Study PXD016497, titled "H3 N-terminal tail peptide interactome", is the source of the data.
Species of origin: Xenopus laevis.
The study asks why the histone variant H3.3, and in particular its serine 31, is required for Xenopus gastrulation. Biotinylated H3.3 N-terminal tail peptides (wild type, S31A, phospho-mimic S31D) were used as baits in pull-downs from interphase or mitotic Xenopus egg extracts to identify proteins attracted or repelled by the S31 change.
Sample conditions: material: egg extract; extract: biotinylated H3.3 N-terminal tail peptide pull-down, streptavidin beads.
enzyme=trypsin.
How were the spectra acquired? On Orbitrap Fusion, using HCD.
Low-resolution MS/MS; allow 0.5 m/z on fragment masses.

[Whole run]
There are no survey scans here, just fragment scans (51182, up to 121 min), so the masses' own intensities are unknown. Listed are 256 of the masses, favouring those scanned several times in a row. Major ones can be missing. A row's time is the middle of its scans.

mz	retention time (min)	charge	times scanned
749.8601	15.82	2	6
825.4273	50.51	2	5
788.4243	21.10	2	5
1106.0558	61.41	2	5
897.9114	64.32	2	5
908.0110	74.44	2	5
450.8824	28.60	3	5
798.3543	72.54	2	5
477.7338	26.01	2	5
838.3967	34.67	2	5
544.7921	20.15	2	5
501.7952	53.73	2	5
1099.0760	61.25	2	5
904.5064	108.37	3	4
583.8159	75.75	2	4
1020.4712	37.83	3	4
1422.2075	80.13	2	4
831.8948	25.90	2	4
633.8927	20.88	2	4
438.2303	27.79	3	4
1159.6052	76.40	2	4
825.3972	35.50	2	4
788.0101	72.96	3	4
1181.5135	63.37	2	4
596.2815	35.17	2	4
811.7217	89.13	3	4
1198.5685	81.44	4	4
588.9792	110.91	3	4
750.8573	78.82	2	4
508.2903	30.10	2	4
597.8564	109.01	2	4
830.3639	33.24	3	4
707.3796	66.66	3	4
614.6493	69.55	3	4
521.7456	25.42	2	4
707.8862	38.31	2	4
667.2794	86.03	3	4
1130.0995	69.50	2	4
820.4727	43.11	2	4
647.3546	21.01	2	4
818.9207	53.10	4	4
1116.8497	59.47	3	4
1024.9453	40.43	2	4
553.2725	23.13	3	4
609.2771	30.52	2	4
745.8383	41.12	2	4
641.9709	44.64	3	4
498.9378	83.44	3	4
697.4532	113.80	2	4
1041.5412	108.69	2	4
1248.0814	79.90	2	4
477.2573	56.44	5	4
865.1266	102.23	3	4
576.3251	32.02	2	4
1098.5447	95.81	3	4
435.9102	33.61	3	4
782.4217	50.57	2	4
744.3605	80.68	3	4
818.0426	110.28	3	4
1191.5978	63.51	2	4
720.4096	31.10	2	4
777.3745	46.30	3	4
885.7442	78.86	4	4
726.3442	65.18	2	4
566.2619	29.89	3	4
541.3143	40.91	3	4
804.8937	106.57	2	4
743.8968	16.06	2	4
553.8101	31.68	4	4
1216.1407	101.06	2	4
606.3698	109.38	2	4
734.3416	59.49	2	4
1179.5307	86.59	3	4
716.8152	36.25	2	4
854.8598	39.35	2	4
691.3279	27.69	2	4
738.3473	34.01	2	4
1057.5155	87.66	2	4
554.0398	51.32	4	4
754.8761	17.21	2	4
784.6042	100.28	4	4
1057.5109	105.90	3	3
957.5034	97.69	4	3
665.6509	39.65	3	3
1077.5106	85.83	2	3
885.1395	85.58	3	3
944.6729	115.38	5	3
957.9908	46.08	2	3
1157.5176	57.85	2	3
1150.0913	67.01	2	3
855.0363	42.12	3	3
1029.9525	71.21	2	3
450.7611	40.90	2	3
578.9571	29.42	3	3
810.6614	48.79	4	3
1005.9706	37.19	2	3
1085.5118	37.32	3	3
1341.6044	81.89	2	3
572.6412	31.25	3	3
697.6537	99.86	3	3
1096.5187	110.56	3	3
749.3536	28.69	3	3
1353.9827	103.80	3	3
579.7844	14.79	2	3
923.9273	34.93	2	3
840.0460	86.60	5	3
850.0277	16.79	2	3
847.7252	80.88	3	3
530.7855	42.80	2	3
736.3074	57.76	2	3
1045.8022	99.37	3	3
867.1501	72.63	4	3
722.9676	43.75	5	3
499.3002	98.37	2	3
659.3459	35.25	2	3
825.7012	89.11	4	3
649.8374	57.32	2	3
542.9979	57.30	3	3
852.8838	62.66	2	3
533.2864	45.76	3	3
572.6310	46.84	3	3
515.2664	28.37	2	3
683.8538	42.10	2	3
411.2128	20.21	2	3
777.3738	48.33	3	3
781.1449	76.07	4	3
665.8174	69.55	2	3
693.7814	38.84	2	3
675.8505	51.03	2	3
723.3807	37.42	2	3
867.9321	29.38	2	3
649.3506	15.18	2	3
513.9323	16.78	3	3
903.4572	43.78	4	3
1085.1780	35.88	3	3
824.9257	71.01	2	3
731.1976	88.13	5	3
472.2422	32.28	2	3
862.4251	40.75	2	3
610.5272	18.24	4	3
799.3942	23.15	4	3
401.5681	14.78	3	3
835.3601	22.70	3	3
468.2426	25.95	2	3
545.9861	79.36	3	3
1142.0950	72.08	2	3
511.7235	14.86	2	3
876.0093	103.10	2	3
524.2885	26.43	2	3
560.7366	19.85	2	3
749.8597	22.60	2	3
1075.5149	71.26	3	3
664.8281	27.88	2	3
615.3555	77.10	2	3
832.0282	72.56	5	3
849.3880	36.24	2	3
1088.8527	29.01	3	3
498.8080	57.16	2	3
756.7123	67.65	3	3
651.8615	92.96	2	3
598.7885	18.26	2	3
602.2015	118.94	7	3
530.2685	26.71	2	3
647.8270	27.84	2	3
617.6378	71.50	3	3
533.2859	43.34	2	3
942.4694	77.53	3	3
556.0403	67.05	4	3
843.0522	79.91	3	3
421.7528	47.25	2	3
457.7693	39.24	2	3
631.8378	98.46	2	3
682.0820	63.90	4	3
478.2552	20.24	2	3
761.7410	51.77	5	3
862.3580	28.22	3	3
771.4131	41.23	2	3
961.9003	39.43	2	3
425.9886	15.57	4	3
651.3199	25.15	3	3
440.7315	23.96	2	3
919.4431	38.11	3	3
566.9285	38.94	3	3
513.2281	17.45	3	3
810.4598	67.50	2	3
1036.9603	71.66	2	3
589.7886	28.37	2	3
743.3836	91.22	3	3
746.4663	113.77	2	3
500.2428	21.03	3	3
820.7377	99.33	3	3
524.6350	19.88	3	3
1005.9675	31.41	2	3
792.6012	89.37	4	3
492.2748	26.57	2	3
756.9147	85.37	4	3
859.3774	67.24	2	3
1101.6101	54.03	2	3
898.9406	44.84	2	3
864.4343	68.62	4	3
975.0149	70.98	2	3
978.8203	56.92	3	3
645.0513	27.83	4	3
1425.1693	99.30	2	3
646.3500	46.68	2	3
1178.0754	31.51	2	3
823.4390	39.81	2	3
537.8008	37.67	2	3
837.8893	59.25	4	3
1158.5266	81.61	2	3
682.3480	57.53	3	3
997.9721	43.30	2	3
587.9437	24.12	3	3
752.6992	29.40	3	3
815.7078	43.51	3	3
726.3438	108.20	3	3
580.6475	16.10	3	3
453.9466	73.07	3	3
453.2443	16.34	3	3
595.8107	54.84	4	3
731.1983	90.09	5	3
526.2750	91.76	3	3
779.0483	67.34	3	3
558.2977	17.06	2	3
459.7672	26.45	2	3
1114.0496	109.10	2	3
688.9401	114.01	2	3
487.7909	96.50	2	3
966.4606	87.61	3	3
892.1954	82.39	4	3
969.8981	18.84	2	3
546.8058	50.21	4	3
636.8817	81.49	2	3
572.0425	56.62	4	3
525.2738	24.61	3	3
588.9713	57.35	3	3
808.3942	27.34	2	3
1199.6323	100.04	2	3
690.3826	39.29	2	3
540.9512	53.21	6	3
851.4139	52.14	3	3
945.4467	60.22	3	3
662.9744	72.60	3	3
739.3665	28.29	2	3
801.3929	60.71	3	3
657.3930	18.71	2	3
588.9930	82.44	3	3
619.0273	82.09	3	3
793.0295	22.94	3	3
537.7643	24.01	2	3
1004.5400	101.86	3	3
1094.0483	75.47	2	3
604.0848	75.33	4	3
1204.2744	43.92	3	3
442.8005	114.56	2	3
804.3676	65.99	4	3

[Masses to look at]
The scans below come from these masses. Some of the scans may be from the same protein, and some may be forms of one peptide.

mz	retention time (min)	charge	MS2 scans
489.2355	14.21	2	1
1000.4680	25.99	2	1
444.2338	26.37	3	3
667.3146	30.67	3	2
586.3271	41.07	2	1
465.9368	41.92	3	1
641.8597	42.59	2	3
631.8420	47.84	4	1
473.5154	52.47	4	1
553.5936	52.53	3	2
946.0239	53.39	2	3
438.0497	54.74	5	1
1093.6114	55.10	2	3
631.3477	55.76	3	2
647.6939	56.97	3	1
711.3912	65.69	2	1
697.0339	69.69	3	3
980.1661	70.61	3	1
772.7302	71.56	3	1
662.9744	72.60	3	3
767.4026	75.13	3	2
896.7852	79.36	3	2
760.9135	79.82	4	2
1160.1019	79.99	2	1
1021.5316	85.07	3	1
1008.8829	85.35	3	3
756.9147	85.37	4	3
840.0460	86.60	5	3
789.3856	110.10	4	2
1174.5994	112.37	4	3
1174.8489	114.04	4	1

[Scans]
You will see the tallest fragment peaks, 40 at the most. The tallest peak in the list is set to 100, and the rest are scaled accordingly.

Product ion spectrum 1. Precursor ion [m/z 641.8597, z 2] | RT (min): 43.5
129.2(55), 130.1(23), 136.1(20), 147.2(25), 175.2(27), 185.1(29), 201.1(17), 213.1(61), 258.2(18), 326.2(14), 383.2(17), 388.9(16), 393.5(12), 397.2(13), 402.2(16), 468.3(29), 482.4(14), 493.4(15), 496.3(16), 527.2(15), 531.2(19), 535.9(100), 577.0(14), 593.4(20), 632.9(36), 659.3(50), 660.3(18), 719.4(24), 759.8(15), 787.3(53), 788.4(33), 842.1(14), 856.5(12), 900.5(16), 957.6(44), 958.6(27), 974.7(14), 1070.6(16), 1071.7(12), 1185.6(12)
Interpretation: PDLGLKQENIR
Posterior probability: 99%
Matched peaks:
- 175.2: y1
- 402.2: y3
- 531.2: y4
- 659.3: y5
- 787.3: y6
- 900.5: y7
- 957.6: y8
- 1070.6: y9
- 535.9: y9^2
- 1185.6: y10
- 593.4: y10^2
- 213.1: b2
- 326.2: b3
- 383.2: b4
- 496.3: b5
- 185.1: a2
- 468.3: a5
- 632.9: precursor-H2O^2
- 660.3: y5 isotope
- 788.4: y6 isotope
- 958.6: y8 isotope
- 1071.7: y9 isotope

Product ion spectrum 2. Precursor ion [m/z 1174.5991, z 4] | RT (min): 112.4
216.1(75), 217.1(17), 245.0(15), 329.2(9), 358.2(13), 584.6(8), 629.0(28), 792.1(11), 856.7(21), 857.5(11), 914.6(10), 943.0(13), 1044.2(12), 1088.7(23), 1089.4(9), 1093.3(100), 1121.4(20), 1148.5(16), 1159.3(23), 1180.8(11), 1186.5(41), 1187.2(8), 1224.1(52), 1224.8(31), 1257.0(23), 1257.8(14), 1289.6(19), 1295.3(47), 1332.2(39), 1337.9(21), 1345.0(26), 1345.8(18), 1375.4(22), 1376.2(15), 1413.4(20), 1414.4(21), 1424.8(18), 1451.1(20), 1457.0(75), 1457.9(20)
Interpretation: TNIPFLQNVLNNNQFLHGTVDTQFIDENPDLFNLRPVQNR
Posterior probability: 90%
Matched peaks:
- 629.0: y10^2
- 792.1: y13^2
- 856.7: y14^2
- 1044.2: y17^2
- 1345.0: y23^2
- 1413.4: y24^2
- 1224.1: y31^3
- 1375.4: y35^3
- 216.1: b2
- 329.2: b3

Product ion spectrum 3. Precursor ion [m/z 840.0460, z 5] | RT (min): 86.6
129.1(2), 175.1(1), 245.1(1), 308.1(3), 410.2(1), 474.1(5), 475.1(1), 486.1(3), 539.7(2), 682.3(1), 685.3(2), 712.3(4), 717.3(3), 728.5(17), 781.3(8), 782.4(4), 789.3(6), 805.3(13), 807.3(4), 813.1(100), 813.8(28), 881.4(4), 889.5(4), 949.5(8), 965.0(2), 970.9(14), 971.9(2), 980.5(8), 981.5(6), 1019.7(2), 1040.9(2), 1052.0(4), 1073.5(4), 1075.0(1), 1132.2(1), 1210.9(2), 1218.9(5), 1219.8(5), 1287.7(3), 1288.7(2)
Interpretation: AKPSSVDPVVPPIPM[Oxidation]NDPPPGFRDILLREGPEGFAQAIR
Posterior probability: 90%
Matched peaks:
- 175.1: y1
- 1218.9: y22^2
- 813.1: y22^3
- 685.3: b7
- 881.4: b9
- 980.5: b10
- 1287.7: b13
- 970.9: y17^2 or y26^3
- 981.5: b10 isotope
- 1288.7: b13 isotope

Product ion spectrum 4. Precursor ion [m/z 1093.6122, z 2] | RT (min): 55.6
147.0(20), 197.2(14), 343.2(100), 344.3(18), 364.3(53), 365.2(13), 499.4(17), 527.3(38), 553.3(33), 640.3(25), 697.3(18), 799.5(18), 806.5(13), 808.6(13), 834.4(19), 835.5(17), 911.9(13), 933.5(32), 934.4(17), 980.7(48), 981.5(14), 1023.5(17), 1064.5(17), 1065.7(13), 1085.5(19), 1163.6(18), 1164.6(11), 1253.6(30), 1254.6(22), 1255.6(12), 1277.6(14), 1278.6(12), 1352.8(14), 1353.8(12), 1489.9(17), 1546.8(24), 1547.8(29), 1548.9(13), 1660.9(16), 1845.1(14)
Interpretation: LLHYLGHVMVNGPTTPIPVK
Posterior probability: 99%
Matched peaks:
- 147.0: y1
- 343.2: y3
- 553.3: y5
- 1023.5: y10
- 1253.6: y12
- 1352.8: y13
- 1489.9: y14
- 1546.8: y15
- 911.9: y17^2
- 980.7: y18^2
- 364.3: b3
- 527.3: b4
- 640.3: b5
- 697.3: b6
- 834.4: b7
- 933.5: b8
- 1064.5: b9
- 1163.6: b10
- 1277.6: b11
- 499.4: a4
- 806.5: a7
- 1085.5: precursor-NH3^2
- 365.2: b3 isotope
- 934.4: b8 isotope
- 1065.7: b9 isotope
- 1164.6: b10 isotope
- 1254.6: y12 isotope
- 1278.6: b11 isotope
- 1353.8: y13 isotope
- 1547.8: y15 isotope

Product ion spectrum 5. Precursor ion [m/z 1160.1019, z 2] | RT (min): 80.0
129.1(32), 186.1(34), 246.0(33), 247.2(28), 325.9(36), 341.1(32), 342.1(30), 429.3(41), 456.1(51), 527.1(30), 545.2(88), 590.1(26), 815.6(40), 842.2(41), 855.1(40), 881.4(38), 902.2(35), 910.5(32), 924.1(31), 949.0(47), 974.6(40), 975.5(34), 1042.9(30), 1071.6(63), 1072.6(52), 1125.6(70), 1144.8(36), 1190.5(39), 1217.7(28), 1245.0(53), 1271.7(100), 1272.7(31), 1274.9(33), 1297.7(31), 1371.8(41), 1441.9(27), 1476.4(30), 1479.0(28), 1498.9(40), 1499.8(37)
Interpretation: LDSASAFQGAVISPHYDSLLVK at M+1
Posterior probability: 50%
Could also be: LDSASAFQ[Deamidated]GAVISPHYDSLLVK (prob. 35%)
Matched peaks, taking the likeliest candidate:
- 246.0: y2
- 974.6: y8
- 1071.6: y9
- 1271.7: y11
- 1441.9: y13
- 1498.9: y14
- 545.2: b6
- 924.1: b18^2
- 129.1: y1-H2O
- 456.1: b5-H2O
- 527.1: b6-H2O
- 1072.6: y9 isotope
- 1272.7: y11 isotope
- 1499.8: y14 isotope

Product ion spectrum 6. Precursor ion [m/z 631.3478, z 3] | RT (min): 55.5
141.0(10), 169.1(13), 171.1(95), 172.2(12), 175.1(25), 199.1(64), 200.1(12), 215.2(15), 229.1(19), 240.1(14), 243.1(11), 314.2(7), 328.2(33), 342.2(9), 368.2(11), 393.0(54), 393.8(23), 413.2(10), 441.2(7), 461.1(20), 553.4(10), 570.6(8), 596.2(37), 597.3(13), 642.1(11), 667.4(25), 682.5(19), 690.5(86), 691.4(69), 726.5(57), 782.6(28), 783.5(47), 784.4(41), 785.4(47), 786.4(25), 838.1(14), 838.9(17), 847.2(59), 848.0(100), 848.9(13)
Interpretation: VVEIAPAAQLDPQ[Deamidated]LRDR
Posterior probability: 40%
Could also be: VVEIAPAAQ[Deamidated]LDPQLRDR (prob. 35%)
Matched peaks, taking the likeliest candidate:
- 175.1: y1
- 785.4: y6
- 461.1: y12^3
- 726.5: y13^2
- 847.2: y15^2
- 199.1: b2
- 328.2: b3
- 441.2: b4
- 667.4: b13^2
- 171.1: a2
- 413.2: a4
- 786.4: y6 isotope

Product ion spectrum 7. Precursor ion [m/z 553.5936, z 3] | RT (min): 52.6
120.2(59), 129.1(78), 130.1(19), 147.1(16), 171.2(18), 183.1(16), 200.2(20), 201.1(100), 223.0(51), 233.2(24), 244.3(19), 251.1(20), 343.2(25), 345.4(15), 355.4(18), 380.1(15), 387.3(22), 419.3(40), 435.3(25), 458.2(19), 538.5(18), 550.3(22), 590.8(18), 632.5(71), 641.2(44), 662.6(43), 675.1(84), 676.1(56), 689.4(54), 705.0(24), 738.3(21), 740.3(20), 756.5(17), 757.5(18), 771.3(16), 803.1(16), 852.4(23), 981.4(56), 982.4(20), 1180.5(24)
Interpretation: FCEVAKENGMDIFR
Posterior probability: 99%
Matched peaks:
- 435.3: y3
- 550.3: y4
- 738.3: y6
- 852.4: y7
- 981.4: y8
- 1180.5: y10
- 590.8: y10^2
- 705.0: y12^2
- 756.5: y13^2
- 251.1: b2
- 380.1: b3
- 223.0: a2
- 120.2: imm. F
- 982.4: y8 isotope

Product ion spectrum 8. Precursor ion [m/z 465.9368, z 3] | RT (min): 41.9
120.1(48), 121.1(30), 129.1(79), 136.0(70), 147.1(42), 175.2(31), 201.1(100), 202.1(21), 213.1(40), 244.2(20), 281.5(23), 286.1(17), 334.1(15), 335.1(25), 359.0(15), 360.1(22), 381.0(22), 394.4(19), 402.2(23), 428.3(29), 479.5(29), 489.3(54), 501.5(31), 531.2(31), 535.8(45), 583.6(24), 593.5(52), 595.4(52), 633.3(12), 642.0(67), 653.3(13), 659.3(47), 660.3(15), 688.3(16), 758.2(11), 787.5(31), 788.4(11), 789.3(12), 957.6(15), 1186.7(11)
Compared with scan 1, the neutral mass is about 113.08 Da heavier. Recurring here: scan 1's y1, y3, y4, y5, y6, y8, y9^2 and y10^2.
Interpretation: LPDLGLKQENIR
Posterior probability: 99%
Matched peaks:
- 175.2: y1
- 402.2: y3
- 531.2: y4
- 659.3: y5
- 787.5: y6
- 394.4: y6^2
- 957.6: y8
- 479.5: y8^2
- 535.8: y9^2
- 593.5: y10^2
- 642.0: y11^2
- 428.3: y11^3
- 360.1: b7-H2O^2
- 633.3: y11-NH3^2 or y11-H2O^2
- 660.3: y5 isotope
- 788.4: y6 isotope

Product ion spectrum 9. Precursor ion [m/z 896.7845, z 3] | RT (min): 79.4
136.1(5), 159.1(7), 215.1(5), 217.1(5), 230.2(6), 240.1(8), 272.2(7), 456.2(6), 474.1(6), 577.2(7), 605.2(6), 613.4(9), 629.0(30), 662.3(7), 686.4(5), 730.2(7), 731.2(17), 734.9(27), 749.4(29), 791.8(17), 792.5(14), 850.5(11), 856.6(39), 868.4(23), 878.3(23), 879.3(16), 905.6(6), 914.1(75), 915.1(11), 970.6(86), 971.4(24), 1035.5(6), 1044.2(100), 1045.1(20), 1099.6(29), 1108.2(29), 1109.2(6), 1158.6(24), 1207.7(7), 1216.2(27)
Against scan 2, the neutral mass is about 2007.04 Da lighter. Recurring here: that scan's y10^2, y13^2, y14^2 and y17^2.
Interpretation: GTVDTQFIDENPDLFNLRPVQNR
Posterior probability: 99%
Matched peaks:
- 613.4: y5
- 629.0: y10^2
- 686.4: y11^2
- 734.9: y12^2
- 791.8: y13^2
- 856.6: y14^2
- 914.1: y15^2
- 970.6: y16^2
- 1044.2: y17^2
- 1108.2: y18^2
- 1158.6: y19^2
- 1216.2: y20^2
- 159.1: b2
- 474.1: b5
- 749.4: b7
- 272.2: y2-NH3
- 240.1: b3-H2O
- 456.2: b5-H2O
- 731.2: b7-H2O
- 230.2: a3

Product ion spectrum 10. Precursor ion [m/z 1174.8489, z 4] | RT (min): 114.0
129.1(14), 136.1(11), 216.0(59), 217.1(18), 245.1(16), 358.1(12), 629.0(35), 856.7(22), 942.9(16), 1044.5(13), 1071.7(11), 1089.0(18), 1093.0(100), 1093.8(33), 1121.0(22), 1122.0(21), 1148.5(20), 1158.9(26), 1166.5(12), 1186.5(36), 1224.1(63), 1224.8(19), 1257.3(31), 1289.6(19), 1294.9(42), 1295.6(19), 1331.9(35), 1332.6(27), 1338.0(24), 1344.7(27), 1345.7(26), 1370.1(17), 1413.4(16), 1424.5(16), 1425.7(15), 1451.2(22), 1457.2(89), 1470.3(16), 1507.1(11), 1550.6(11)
Interpretation: TNIPFLQNVLNNNQFLHGTVDTQFIDENPDLFNLRPVQNR at M+1
Posterior probability: 70%
Matched peaks:
- 629.0: y10^2
- 856.7: y14^2
- 1158.9: y19^2
- 1344.7: y23^2
- 1413.4: y24^2
- 942.9: y24^3
- 1224.1: y31^3
- 1294.9: y33^3
- 216.0: b2
- 1370.1: b24-H2O^2 or b24-NH3^2

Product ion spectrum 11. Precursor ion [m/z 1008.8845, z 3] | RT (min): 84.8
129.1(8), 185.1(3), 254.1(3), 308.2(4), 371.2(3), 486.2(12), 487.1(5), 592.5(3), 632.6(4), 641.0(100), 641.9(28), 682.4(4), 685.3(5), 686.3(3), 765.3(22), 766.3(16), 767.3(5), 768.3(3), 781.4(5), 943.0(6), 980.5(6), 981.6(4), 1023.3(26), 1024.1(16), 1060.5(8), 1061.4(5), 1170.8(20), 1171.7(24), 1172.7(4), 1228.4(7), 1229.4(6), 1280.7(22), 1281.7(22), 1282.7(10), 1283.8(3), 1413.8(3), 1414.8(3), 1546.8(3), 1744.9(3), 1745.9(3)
Interpretation: AKPSSVDPVVPPIPMNDPPPGFRDILLR
Posterior probability: 60%
Matched peaks:
- 592.5: y10^2
- 1280.7: y11
- 641.0: y11^2
- 1023.3: y18^2
- 682.4: y18^3
- 1170.8: y21^2
- 1228.4: y22^2
- 685.3: b7
- 980.5: b10
- 1744.9: b17
- 765.3: b8-NH3
- 1060.5: b11-NH3
- 686.3: b7 isotope
- 981.6: b10 isotope
- 1061.4: b11-NH3 isotope
- 1281.7: y11 isotope
- 1745.9: b17 isotope

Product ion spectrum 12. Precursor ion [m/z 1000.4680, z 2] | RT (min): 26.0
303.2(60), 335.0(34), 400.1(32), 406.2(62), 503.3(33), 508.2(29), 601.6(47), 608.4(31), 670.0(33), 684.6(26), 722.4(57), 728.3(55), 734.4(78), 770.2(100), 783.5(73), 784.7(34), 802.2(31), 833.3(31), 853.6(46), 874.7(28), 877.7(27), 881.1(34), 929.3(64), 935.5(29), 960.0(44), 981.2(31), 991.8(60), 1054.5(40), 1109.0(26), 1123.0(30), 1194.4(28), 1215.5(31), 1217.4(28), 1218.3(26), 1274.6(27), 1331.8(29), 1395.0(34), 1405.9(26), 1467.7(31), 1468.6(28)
Interpretation: no peptide assigned

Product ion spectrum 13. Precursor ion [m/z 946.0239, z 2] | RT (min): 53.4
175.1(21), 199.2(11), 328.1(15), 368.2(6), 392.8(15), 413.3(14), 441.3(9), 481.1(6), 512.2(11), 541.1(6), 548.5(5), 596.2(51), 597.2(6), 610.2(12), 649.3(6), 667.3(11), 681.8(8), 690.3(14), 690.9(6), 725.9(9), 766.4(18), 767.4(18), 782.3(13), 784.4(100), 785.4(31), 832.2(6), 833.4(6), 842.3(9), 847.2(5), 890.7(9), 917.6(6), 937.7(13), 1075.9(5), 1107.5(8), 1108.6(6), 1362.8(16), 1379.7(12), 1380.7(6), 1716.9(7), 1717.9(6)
Interpretation: VVEIAPAAQLDPQLRDR
Posterior probability: 90%
Matched peaks:
- 175.1: y1
- 784.4: y6
- 1379.7: y12
- 690.3: y12^2
- 725.9: y13^2
- 782.3: y14^2
- 847.2: y15^2
- 199.2: b2
- 328.1: b3
- 441.3: b4
- 512.2: b5
- 1107.5: b11
- 1716.9: b16
- 766.4: y6-H2O
- 1362.8: y12-NH3
- 413.3: a4
- 681.8: y12-H2O^2 or y12-NH3^2
- 785.4: y6 isotope
- 1108.6: b11 isotope
- 1380.7: y12 isotope
- 1717.9: b16 isotope

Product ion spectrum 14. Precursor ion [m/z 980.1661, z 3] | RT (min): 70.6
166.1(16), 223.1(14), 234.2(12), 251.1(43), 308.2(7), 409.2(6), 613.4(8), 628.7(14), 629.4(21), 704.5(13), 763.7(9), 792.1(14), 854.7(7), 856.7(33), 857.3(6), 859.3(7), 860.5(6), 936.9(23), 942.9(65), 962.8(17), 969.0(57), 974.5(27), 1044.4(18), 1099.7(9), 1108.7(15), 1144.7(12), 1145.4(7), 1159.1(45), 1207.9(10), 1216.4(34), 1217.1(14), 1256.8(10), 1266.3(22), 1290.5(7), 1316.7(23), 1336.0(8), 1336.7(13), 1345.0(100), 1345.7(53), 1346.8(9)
Against scan 9, this peptide measures about 250.14 Da heavier. The peaks in common include scan 9's y5, y13^2, y14^2, y17^2, y19^2 and y20^2. Shifted by that mass: scan 9's b2 to 409.2 (b4 here).
Interpretation: LHGTVDTQFIDENPDLFNLRPVQNR
Posterior probability: 90%
Matched peaks:
- 613.4: y5
- 1256.8: y10
- 792.1: y13^2
- 856.7: y14^2
- 1044.4: y17^2
- 1159.1: y19^2
- 1216.4: y20^2
- 1345.0: y23^2
- 942.9: y24^3
- 251.1: b2
- 308.2: b3
- 409.2: b4
- 223.1: a2
- 1336.0: y23-H2O^2 or y23-NH3^2
- 974.5: precursor-H2O^3

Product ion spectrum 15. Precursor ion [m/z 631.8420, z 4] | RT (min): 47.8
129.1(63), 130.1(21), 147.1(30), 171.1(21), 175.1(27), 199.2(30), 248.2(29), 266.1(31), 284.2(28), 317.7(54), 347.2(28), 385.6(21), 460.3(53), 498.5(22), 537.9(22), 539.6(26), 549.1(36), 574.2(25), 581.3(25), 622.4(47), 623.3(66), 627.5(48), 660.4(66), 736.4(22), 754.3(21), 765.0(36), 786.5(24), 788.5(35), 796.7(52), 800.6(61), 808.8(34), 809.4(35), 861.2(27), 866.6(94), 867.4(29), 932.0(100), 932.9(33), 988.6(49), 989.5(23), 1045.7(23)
Interpretation: HKGLLLMDTTFRDAHQSLLATR
Posterior probability: 99%
Matched peaks:
- 175.1: y1
- 347.2: y3
- 460.3: y4
- 660.4: y6
- 788.5: y7
- 809.4: y14^2
- 539.6: y14^3
- 866.6: y15^2
- 932.0: y16^2
- 988.6: y17^2
- 796.7: y21^3
- 266.1: b2
- 765.0: b13^2
- 800.6: b14^2
- 248.2: b2-H2O
- 627.5: precursor-H2O^4

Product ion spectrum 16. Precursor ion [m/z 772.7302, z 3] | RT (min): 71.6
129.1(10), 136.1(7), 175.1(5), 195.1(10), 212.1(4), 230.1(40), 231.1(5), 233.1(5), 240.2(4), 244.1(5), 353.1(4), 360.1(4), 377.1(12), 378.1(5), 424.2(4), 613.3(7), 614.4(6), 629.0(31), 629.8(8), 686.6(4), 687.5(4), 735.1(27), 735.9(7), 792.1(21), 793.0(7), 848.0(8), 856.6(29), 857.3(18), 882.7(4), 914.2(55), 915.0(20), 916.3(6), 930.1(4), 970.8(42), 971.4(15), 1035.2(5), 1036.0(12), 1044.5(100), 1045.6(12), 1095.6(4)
Against scan 9, the neutral mass is about 372.16 Da lighter. Shared peaks include that scan's y10^2, y11^2, y12^2, y13^2, y14^2, y15^2, y16^2 and y17^2. Shifted by that mass: that scan's b7 to 377.1 (b3 here).
Interpretation: TQFIDENPDLFNLRPVQNR
Posterior probability: 99%
Matched peaks:
- 175.1: y1
- 613.3: y5
- 629.0: y10^2
- 686.6: y11^2
- 735.1: y12^2
- 792.1: y13^2
- 856.6: y14^2
- 914.2: y15^2
- 970.8: y16^2
- 1044.5: y17^2
- 230.1: b2
- 377.1: b3
- 212.1: b2-H2O
- 360.1: b3-NH3

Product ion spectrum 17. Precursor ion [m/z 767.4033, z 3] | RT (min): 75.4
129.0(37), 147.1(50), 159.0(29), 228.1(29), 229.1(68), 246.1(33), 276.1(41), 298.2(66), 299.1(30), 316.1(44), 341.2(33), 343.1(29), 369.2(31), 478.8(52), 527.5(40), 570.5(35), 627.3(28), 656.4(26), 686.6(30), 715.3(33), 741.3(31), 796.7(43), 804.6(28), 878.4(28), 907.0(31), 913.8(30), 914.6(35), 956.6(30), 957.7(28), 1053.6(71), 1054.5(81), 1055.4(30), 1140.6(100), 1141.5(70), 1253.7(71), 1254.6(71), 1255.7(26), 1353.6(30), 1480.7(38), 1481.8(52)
Interpretation: LDSASAFQGAVISPHYD[Dehydrated]SLLVK
Posterior probability: 55%
Could also be: LDSASAFQGAVISPHYDS[Dehydrated]LLVK (prob. 30%)
Matched peaks, taking the likeliest candidate:
- 147.1: y1
- 246.1: y2
- 656.4: y6
- 956.6: y8
- 478.8: y8^2
- 1053.6: y9
- 527.5: y9^2
- 1140.6: y10
- 1253.7: y11
- 627.3: y11^2
- 1480.7: y14
- 878.4: y16^2
- 913.8: y17^2
- 229.1: b2
- 316.1: b3
- 1481.8: b15
- 129.0: y1-H2O
- 228.1: y2-H2O
- 341.2: y3-H2O
- 298.2: b3-H2O
- 369.2: b4-H2O
- 741.3: b15^2 or y14^2
- 1141.5: y10 isotope

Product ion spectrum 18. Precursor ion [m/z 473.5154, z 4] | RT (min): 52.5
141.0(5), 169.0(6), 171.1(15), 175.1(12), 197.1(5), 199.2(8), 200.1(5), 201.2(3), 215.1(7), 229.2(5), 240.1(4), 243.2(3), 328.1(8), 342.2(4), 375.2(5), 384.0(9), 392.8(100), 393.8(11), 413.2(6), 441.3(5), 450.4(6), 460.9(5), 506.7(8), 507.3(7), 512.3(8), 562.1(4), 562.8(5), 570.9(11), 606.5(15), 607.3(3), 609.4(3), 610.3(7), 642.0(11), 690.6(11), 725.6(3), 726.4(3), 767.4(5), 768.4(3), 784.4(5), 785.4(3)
Same neutral mass as scan 13, at another charge. Recurring here: that scan's b2, b3, b4, b5, y1, y6 and y12^2.
Interpretation: VVEIAPAAQLDPQLRDR
Posterior probability: 99%
Matched peaks:
- 175.1: y1
- 784.4: y6
- 392.8: y6^2
- 506.7: y8^2
- 570.9: y9^2
- 606.5: y10^2
- 642.0: y11^2
- 690.6: y12^2
- 199.2: b2
- 328.1: b3
- 441.3: b4
- 512.3: b5
- 609.4: b6
- 767.4: y6-NH3
- 171.1: a2
- 413.2: a4
- 768.4: y6-NH3 isotope
- 785.4: y6 isotope

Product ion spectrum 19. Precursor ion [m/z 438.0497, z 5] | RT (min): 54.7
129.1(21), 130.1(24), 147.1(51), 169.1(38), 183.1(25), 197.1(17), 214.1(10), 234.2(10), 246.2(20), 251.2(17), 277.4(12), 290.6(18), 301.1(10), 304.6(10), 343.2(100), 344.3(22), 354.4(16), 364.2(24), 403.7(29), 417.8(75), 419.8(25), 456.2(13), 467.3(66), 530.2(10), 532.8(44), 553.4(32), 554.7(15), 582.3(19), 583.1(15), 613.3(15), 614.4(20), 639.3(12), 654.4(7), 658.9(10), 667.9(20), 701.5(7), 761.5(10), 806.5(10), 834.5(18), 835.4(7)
Same neutral mass as scan 4, in a different charge state. Shared peaks include scan 4's b3, b7, y1, y3 and y5.
Interpretation: LLHYLGHVMVNGPTTPIPVK
Posterior probability: 99%
Matched peaks:
- 147.1: y1
- 246.2: y2
- 343.2: y3
- 456.2: y4
- 553.4: y5
- 277.4: y5^2
- 654.4: y6
- 364.2: b3
- 834.5: b7
- 417.8: b7^2
- 467.3: b8^2
- 532.8: b9^2
- 582.3: b10^2
- 639.3: b11^2
- 129.1: y1-H2O
- 130.1: y1-NH3
- 658.9: b12-H2O^2
- 667.9: b12^2 or y13-H2O^2
- 835.4: b7 isotope

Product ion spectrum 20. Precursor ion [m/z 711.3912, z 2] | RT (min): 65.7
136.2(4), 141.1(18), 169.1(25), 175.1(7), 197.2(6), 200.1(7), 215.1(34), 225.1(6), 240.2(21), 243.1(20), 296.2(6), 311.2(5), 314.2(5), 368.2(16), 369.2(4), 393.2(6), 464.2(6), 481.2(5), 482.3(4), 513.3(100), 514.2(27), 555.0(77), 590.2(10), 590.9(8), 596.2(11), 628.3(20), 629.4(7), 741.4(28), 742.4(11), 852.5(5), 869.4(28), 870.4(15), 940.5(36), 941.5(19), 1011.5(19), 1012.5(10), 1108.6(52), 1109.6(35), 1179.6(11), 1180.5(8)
Interpretation: EIAPAAQLDPQLR
Posterior probability: 99%
Matched peaks:
- 175.1: y1
- 513.3: y4
- 628.3: y5
- 741.4: y6
- 869.4: y7
- 940.5: y8
- 1011.5: y9
- 1108.6: y10
- 555.0: y10^2
- 1179.6: y11
- 590.2: y11^2
- 243.1: b2
- 314.2: b3
- 482.3: b5
- 852.5: y7-NH3
- 225.1: b2-H2O
- 296.2: b3-H2O
- 393.2: b4-H2O
- 464.2: b5-H2O
- 215.1: a2
- 514.2: y4 isotope
- 629.4: y5 isotope
- 742.4: y6 isotope
- 870.4: y7 isotope
- 941.5: y8 isotope
- 1012.5: y9 isotope
- 1109.6: y10 isotope
- 1180.5: y11 isotope

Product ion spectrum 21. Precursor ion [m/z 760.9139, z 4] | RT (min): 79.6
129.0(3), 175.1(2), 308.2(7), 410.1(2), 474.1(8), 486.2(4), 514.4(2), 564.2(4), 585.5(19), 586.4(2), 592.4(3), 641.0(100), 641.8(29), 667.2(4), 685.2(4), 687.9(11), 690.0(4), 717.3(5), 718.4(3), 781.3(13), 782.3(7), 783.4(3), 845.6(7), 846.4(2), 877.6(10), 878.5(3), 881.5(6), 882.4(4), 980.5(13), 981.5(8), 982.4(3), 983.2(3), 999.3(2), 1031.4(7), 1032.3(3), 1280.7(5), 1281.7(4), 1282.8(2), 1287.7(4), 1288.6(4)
Against scan 3, this peptide measures about 1155.57 Da lighter. Shared peaks include scan 3's b7, b9, b10, b13 and y1. Moved by the same mass, divided by the ion's charge: scan 3's y22^2 to 641.0 (y11^2 here).
Interpretation: AKPSSVDPVVPPIPM[Oxidation]NDPPPGFRDILLR
Posterior probability: 90%
Matched peaks:
- 175.1: y1
- 514.4: y4
- 592.4: y10^2
- 1280.7: y11
- 641.0: y11^2
- 877.6: y15^2
- 585.5: y15^3
- 687.9: y18^3
- 685.2: b7
- 881.5: b9
- 980.5: b10
- 1287.7: b13
- 882.4: b9 isotope
- 981.5: b10 isotope
- 1281.7: y11 isotope
- 1288.6: b13 isotope

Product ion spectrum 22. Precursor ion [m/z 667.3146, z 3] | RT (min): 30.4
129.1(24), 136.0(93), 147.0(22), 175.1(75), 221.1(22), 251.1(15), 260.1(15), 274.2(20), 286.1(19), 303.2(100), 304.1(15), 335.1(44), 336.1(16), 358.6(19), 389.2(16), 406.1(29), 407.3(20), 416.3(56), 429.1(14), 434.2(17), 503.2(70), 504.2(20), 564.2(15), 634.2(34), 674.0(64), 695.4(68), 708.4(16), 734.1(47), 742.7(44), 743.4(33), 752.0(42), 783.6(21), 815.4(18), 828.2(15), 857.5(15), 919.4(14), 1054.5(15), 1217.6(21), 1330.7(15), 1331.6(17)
Interpretation: YGNVVHLYERDC[Trioxidation]SIQR
Posterior probability: 85%
Matched peaks:
- 175.1: y1
- 303.2: y2
- 416.3: y3
- 503.2: y4
- 1054.5: y8
- 1217.6: y9
- 1330.7: y10
- 734.1: y11^2
- 919.4: y15^2
- 221.1: b2
- 335.1: b3
- 434.2: b4
- 674.0: b11^2
- 286.1: y2-NH3
- 136.0: imm. Y
- 504.2: y4 isotope

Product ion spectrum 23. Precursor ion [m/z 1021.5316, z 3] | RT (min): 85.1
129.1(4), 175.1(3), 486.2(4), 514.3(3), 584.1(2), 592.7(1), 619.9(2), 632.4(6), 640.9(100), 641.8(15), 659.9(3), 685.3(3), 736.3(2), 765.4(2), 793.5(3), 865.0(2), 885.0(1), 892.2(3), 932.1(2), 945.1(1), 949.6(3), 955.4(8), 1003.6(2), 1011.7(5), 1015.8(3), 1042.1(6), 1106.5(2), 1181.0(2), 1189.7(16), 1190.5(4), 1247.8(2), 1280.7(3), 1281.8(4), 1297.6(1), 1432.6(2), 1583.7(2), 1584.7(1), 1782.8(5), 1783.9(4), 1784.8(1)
Interpretation: AKPSSVDPVVPPIPMNDPPPGFRDILLR plus a calcium ion in place of two protons (+37.947 Da), site not determined
Posterior probability: 40%
Matched peaks:
- 175.1: y1
- 514.3: y4
- 1280.7: y11
- 640.9: y11^2
- 1042.1: y18^2
- 1189.7: y21^2
- 793.5: y21^3
- 865.0: y23^3
- 955.4: y26^3
- 685.3: b7
- 1782.8: b17
- 892.2: b17^2
- 1015.8: precursor-H2O^3
- 1783.9: b17 isotope

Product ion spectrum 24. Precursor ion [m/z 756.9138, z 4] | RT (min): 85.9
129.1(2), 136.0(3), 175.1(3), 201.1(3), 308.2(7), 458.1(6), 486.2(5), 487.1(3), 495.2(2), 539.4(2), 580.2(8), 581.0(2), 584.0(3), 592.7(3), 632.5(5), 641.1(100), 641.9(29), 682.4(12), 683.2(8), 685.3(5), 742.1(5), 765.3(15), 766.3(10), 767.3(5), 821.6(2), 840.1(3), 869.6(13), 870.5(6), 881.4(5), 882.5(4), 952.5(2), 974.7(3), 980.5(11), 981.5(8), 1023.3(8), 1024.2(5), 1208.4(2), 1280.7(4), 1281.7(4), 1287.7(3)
Against scan 21, the neutral mass is about 16.00 Da lighter. Shared peaks include scan 21's b7, b9, b10, b13, y1, y11 and y11^2. Shifted by that mass, divided by the ion's charge: scan 21's y15^2 to 869.6, y15^3 to 580.2, y18^3 to 682.4.
Interpretation: AKPSSVDPVVPPIPMNDPPPGFRDILLR
Posterior probability: 90%
Matched peaks:
- 175.1: y1
- 201.1: y3^2
- 495.2: y8^2
- 1280.7: y11
- 641.1: y11^2
- 869.6: y15^2
- 580.2: y15^3
- 974.7: y17^2
- 1023.3: y18^2
- 682.4: y18^3
- 685.3: b7
- 881.4: b9
- 980.5: b10
- 539.4: b11^2
- 1287.7: b13
- 765.3: b8-NH3
- 952.5: a10
- 766.3: b8-NH3 isotope
- 882.5: b9 isotope
- 981.5: b10 isotope

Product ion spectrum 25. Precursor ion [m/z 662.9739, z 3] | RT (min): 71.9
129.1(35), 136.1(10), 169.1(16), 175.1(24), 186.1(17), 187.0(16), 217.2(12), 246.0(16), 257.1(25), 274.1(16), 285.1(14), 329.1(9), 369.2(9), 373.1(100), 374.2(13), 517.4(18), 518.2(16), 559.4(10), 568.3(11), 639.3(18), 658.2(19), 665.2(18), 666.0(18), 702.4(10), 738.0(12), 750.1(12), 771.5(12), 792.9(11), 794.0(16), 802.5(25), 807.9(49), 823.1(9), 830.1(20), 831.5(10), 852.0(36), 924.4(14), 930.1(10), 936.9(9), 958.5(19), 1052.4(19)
Interpretation: unassigned

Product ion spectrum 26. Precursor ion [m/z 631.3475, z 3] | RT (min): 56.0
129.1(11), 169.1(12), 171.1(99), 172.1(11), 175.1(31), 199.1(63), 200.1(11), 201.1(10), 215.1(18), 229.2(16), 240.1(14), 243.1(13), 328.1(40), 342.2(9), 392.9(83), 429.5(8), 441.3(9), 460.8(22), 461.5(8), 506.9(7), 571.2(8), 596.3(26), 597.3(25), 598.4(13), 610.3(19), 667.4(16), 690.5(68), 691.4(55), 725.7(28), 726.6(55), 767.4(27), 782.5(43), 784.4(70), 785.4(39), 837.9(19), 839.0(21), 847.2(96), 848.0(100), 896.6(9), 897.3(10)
Compared with scan 13, the neutral mass is about 0.99 Da heavier. Recurring here: scan 13's b2, b3, b4, y1, y6 and y15^2.
Interpretation: VVEIAPAAQ[Deamidated]LDPQLRDR
Posterior probability: 70%
Could also be: VVEIAPAAQLDPQLRDR at M+1 (prob. 15%); VVEIAPAAQLDPQ[Deamidated]LRDR (prob. 5%)
Matched peaks, taking the likeliest candidate:
- 175.1: y1
- 784.4: y6
- 392.9: y6^2
- 506.9: y8^2
- 571.2: y9^2
- 726.6: y13^2
- 847.2: y15^2
- 897.3: y16^2
- 199.1: b2
- 328.1: b3
- 441.3: b4
- 667.4: b13^2
- 767.4: y6-NH3
- 171.1: a2
- 785.4: y6 isotope

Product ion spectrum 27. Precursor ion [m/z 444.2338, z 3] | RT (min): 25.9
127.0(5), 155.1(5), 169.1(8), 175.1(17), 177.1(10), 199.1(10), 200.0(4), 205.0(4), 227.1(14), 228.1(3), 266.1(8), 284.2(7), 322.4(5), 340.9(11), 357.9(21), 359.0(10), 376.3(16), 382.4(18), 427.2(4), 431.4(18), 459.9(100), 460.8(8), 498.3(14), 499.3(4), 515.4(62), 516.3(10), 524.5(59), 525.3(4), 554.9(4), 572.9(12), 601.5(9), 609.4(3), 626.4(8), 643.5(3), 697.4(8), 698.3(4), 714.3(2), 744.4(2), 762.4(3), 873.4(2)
Interpretation: EGPEGFAQAIRR
Posterior probability: 99%
Matched peaks:
- 175.1: y1
- 515.4: y4
- 643.5: y5
- 322.4: y5^2
- 714.3: y6
- 357.9: y6^2
- 431.4: y7^2
- 459.9: y8^2
- 524.5: y9^2
- 572.9: y10^2
- 382.4: y10^3
- 601.5: y11^2
- 284.2: b3
- 498.3: y4-NH3
- 626.4: y5-NH3
- 169.1: b2-H2O
- 499.3: y4-NH3 isotope
- 516.3: y4 isotope

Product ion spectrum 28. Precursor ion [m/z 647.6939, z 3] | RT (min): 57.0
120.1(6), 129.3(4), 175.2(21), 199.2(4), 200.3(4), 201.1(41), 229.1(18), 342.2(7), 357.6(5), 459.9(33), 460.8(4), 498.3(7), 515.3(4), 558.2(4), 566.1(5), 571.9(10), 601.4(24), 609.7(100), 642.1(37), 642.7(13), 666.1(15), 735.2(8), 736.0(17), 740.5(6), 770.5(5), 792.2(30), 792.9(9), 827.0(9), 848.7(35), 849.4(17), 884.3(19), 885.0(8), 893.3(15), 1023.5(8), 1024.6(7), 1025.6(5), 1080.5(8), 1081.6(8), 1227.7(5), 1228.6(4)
Compared with scan 27, this peptide measures about 610.38 Da heavier. Shared peaks include scan 27's y1, y4, y6^2, y8^2 and y11^2.
Interpretation: DILLREGPEGFAQAIRR
Posterior probability: 99%
Matched peaks:
- 175.2: y1
- 515.3: y4
- 357.6: y6^2
- 459.9: y8^2
- 601.4: y11^2
- 666.1: y12^2
- 571.9: y15^3
- 609.7: y16^3
- 229.1: b2
- 342.2: b3
- 740.5: b6
- 1023.5: b9
- 1080.5: b10
- 1227.7: b11
- 884.3: b16^2
- 498.3: y4-NH3
- 201.1: a2
- 120.1: imm. F
- 1228.6: b11 isotope

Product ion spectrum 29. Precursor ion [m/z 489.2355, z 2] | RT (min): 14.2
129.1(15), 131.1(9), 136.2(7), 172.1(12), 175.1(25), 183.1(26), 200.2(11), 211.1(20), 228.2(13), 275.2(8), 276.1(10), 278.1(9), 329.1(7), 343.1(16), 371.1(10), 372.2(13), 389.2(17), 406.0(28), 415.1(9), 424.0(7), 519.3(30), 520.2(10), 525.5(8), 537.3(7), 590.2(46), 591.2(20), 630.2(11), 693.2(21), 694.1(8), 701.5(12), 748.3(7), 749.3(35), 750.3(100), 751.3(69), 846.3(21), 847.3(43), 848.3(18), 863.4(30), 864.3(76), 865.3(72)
Interpretation: INGCAIQCR
Posterior probability: 99%
Matched peaks:
- 175.1: y1
- 278.1: y2
- 406.0: y3
- 519.3: y4
- 590.2: y5
- 693.2: y6
- 750.3: y7
- 864.3: y8
- 228.2: b2
- 846.3: y8-H2O
- 847.3: y8-NH3
- 211.1: b2-NH3
- 371.1: b4-NH3
- 200.2: a2
- 520.2: y4 isotope
- 591.2: y5 isotope
- 694.1: y6 isotope
- 848.3: y8-NH3 isotope

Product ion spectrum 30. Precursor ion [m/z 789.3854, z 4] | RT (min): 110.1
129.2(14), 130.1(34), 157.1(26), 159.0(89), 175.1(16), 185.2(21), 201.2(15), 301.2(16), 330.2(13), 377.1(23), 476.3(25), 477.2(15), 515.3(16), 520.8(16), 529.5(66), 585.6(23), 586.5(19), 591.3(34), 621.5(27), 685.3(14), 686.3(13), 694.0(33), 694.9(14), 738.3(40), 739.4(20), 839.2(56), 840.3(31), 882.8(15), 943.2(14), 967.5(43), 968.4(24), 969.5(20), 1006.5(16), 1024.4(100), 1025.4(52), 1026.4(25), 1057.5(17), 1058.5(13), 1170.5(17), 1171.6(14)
Interpretation: IAPFVSHNFNNLFSLENWGGATFDVAMR
Posterior probability: 90%
Matched peaks:
- 175.1: y1
- 377.1: y3
- 476.3: y4
- 591.3: y5
- 738.3: y6
- 839.2: y7
- 967.5: y9
- 1024.4: y10
- 185.2: b2
- 621.5: b11^2
- 1006.5: y10-H2O
- 157.1: a2 or y1-H2O
- 1057.5: b18-NH3^2 or b18-H2O^2
- 159.0: imm. W
- 739.4: y6 isotope
- 840.3: y7 isotope
- 968.4: y9 isotope
- 1025.4: y10 isotope

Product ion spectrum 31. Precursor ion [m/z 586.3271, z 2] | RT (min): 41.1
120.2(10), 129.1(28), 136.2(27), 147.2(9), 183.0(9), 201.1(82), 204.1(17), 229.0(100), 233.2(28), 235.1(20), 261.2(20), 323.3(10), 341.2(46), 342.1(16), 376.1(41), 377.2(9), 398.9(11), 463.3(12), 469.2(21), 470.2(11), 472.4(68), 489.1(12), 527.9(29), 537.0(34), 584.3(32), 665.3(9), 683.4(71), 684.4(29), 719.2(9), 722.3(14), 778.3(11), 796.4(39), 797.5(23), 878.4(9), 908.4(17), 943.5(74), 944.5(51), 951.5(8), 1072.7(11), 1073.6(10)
Interpretation: VEFLVDKHGK
Posterior probability: 99%
Matched peaks:
- 147.2: y1
- 204.1: y2
- 341.2: y3
- 469.2: y4
- 584.3: y5
- 683.4: y6
- 796.4: y7
- 398.9: y7^2
- 943.5: y8
- 472.4: y8^2
- 1072.7: y9
- 537.0: y9^2
- 229.0: b2
- 376.1: b3
- 489.1: b4
- 129.1: y1-H2O
- 665.3: y6-H2O
- 463.3: y8-H2O^2
- 951.5: b8-NH3
- 201.1: a2
- 120.2: imm. F
- 377.2: b3 isotope
- 684.4: y6 isotope
- 797.5: y7 isotope
- 944.5: y8 isotope

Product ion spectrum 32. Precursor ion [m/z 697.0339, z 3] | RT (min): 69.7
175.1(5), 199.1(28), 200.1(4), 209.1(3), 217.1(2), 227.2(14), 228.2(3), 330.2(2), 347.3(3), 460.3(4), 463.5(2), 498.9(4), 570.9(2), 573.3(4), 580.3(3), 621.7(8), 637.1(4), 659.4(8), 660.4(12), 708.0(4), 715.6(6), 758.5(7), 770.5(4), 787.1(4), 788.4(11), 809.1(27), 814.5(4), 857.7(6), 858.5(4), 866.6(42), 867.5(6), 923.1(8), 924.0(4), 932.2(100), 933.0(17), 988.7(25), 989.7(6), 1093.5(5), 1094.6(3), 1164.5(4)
Compared with scan 15, the neutral mass is about 435.26 Da lighter. Shared peaks include that scan's y3, y4, y6, y7, y14^2, y15^2, y16^2 and y17^2.
Interpretation: LLMDTTFRDAHQSLLATR
Posterior probability: 99%
Matched peaks:
- 175.1: y1
- 347.3: y3
- 460.3: y4
- 573.3: y5
- 660.4: y6
- 788.4: y7
- 498.9: y9^2
- 708.0: y12^2
- 758.5: y13^2
- 809.1: y14^2
- 866.6: y15^2
- 932.2: y16^2
- 621.7: y16^3
- 988.7: y17^2
- 659.4: y17^3
- 227.2: b2
- 1093.5: b9
- 1164.5: b10
- 715.6: b12^2
- 923.1: y16-H2O^2
- 209.1: b2-H2O
- 199.1: a2
- 1094.6: b9 isotope

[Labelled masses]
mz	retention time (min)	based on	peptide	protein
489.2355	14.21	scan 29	INGCAIQCR	Pyruvate carboxylase (A0A1L8GCZ4)
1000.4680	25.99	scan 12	no label	-
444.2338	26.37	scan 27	EGPEGFAQAIRR	Pyruvate carboxylase (A0A1L8GCZ4)
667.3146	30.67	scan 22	YGNVVHLYERDC[Trioxidation]SIQR	Pyruvate carboxylase (A0A1L8GCZ4)
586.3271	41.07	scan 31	VEFLVDKHGK	Pyruvate carboxylase (A0A1L8GCZ4)
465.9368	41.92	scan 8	LPDLGLKQENIR	Pyruvate carboxylase (A0A1L8GCZ4)
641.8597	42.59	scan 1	PDLGLKQENIR	Pyruvate carboxylase (A0A1L8GCZ4)
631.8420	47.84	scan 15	HKGLLLMDTTFRDAHQSLLATR	Pyruvate carboxylase (A0A1L8GCZ4)
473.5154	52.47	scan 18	VVEIAPAAQLDPQLRDR	Pyruvate carboxylase (A0A1L8GCZ4)
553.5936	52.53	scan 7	FCEVAKENGMDIFR	Pyruvate carboxylase (A0A1L8GCZ4)
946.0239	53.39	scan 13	VVEIAPAAQLDPQLRDR	Pyruvate carboxylase (A0A1L8GCZ4)
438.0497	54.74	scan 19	LLHYLGHVMVNGPTTPIPVK	Pyruvate carboxylase (A0A1L8GCZ4)
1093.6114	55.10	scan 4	LLHYLGHVMVNGPTTPIPVK	Pyruvate carboxylase (A0A1L8GCZ4)
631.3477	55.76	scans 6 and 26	VVEIAPAAQ[Deamidated]LDPQLRDR (modification uncertain)	Pyruvate carboxylase (A0A1L8GCZ4)
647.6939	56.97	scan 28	DILLREGPEGFAQAIRR	Pyruvate carboxylase (A0A1L8GCZ4)
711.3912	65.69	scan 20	EIAPAAQLDPQLR	Pyruvate carboxylase (A0A1L8GCZ4)
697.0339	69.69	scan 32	LLMDTTFRDAHQSLLATR	Pyruvate carboxylase (A0A1L8GCZ4)
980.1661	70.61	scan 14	LHGTVDTQFIDENPDLFNLRPVQNR	Pyruvate carboxylase (A0A1L8GCZ4)
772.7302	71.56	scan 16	TQFIDENPDLFNLRPVQNR	Pyruvate carboxylase (A0A1L8GCZ4)
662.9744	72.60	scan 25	no label	-
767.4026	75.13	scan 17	LDSASAFQGAVISPHYD[Dehydrated]SLLVK (site uncertain)	Pyruvate carboxylase (A0A1L8GCZ4)
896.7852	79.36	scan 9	GTVDTQFIDENPDLFNLRPVQNR	Pyruvate carboxylase (A0A1L8GCZ4)
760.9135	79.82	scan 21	AKPSSVDPVVPPIPM[Oxidation]NDPPPGFRDILLR	Pyruvate carboxylase (A0A1L8GCZ4)
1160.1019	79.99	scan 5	LDSASAFQGAVISPHYDSLLVK at M+1 (uncertain)	Pyruvate carboxylase (A0A1L8GCZ4)
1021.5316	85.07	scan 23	AKPSSVDPVVPPIPMNDPPPGFRDILLR plus a calcium ion in place of two protons (+37.947 Da), site not determined (only a guess)	Pyruvate carboxylase (A0A1L8GCZ4), if the peptide is right
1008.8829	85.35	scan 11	AKPSSVDPVVPPIPMNDPPPGFRDILLR (uncertain)	Pyruvate carboxylase (A0A1L8GCZ4), if the peptide is right
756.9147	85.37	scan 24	AKPSSVDPVVPPIPMNDPPPGFRDILLR	Pyruvate carboxylase (A0A1L8GCZ4)
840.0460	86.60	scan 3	AKPSSVDPVVPPIPM[Oxidation]NDPPPGFRDILLREGPEGFAQAIR	Pyruvate carboxylase (A0A1L8GCZ4)
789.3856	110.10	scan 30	IAPFVSHNFNNLFSLENWGGATFDVAMR	Pyruvate carboxylase (A0A1L8GCZ4)
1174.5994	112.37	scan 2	TNIPFLQNVLNNNQFLHGTVDTQFIDENPDLFNLRPVQNR	Pyruvate carboxylase (A0A1L8GCZ4)
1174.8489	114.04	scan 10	TNIPFLQNVLNNNQFLHGTVDTQFIDENPDLFNLRPVQNR at M+1 (uncertain)	Pyruvate carboxylase (A0A1L8GCZ4), if the peptide is right

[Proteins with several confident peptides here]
- Scans 1, 2, 3, 4, 5, 7, 8, 9, 13, 14, 15, 16, 17, 18, 19, 20, 21, 22, 24, 26, 27, 28, 29, 30, 31 and 32: 21 peptides of Pyruvate carboxylase (LOC108715122, A0A1L8GCZ4). These scans cover residues 254-269, 274-290, 310-319, 357-377, 407-428, 457-496, 500-581, 590-617 and 662-675 of its 1177 residues. Scans 6, 10, 11 and 23 may belong here too.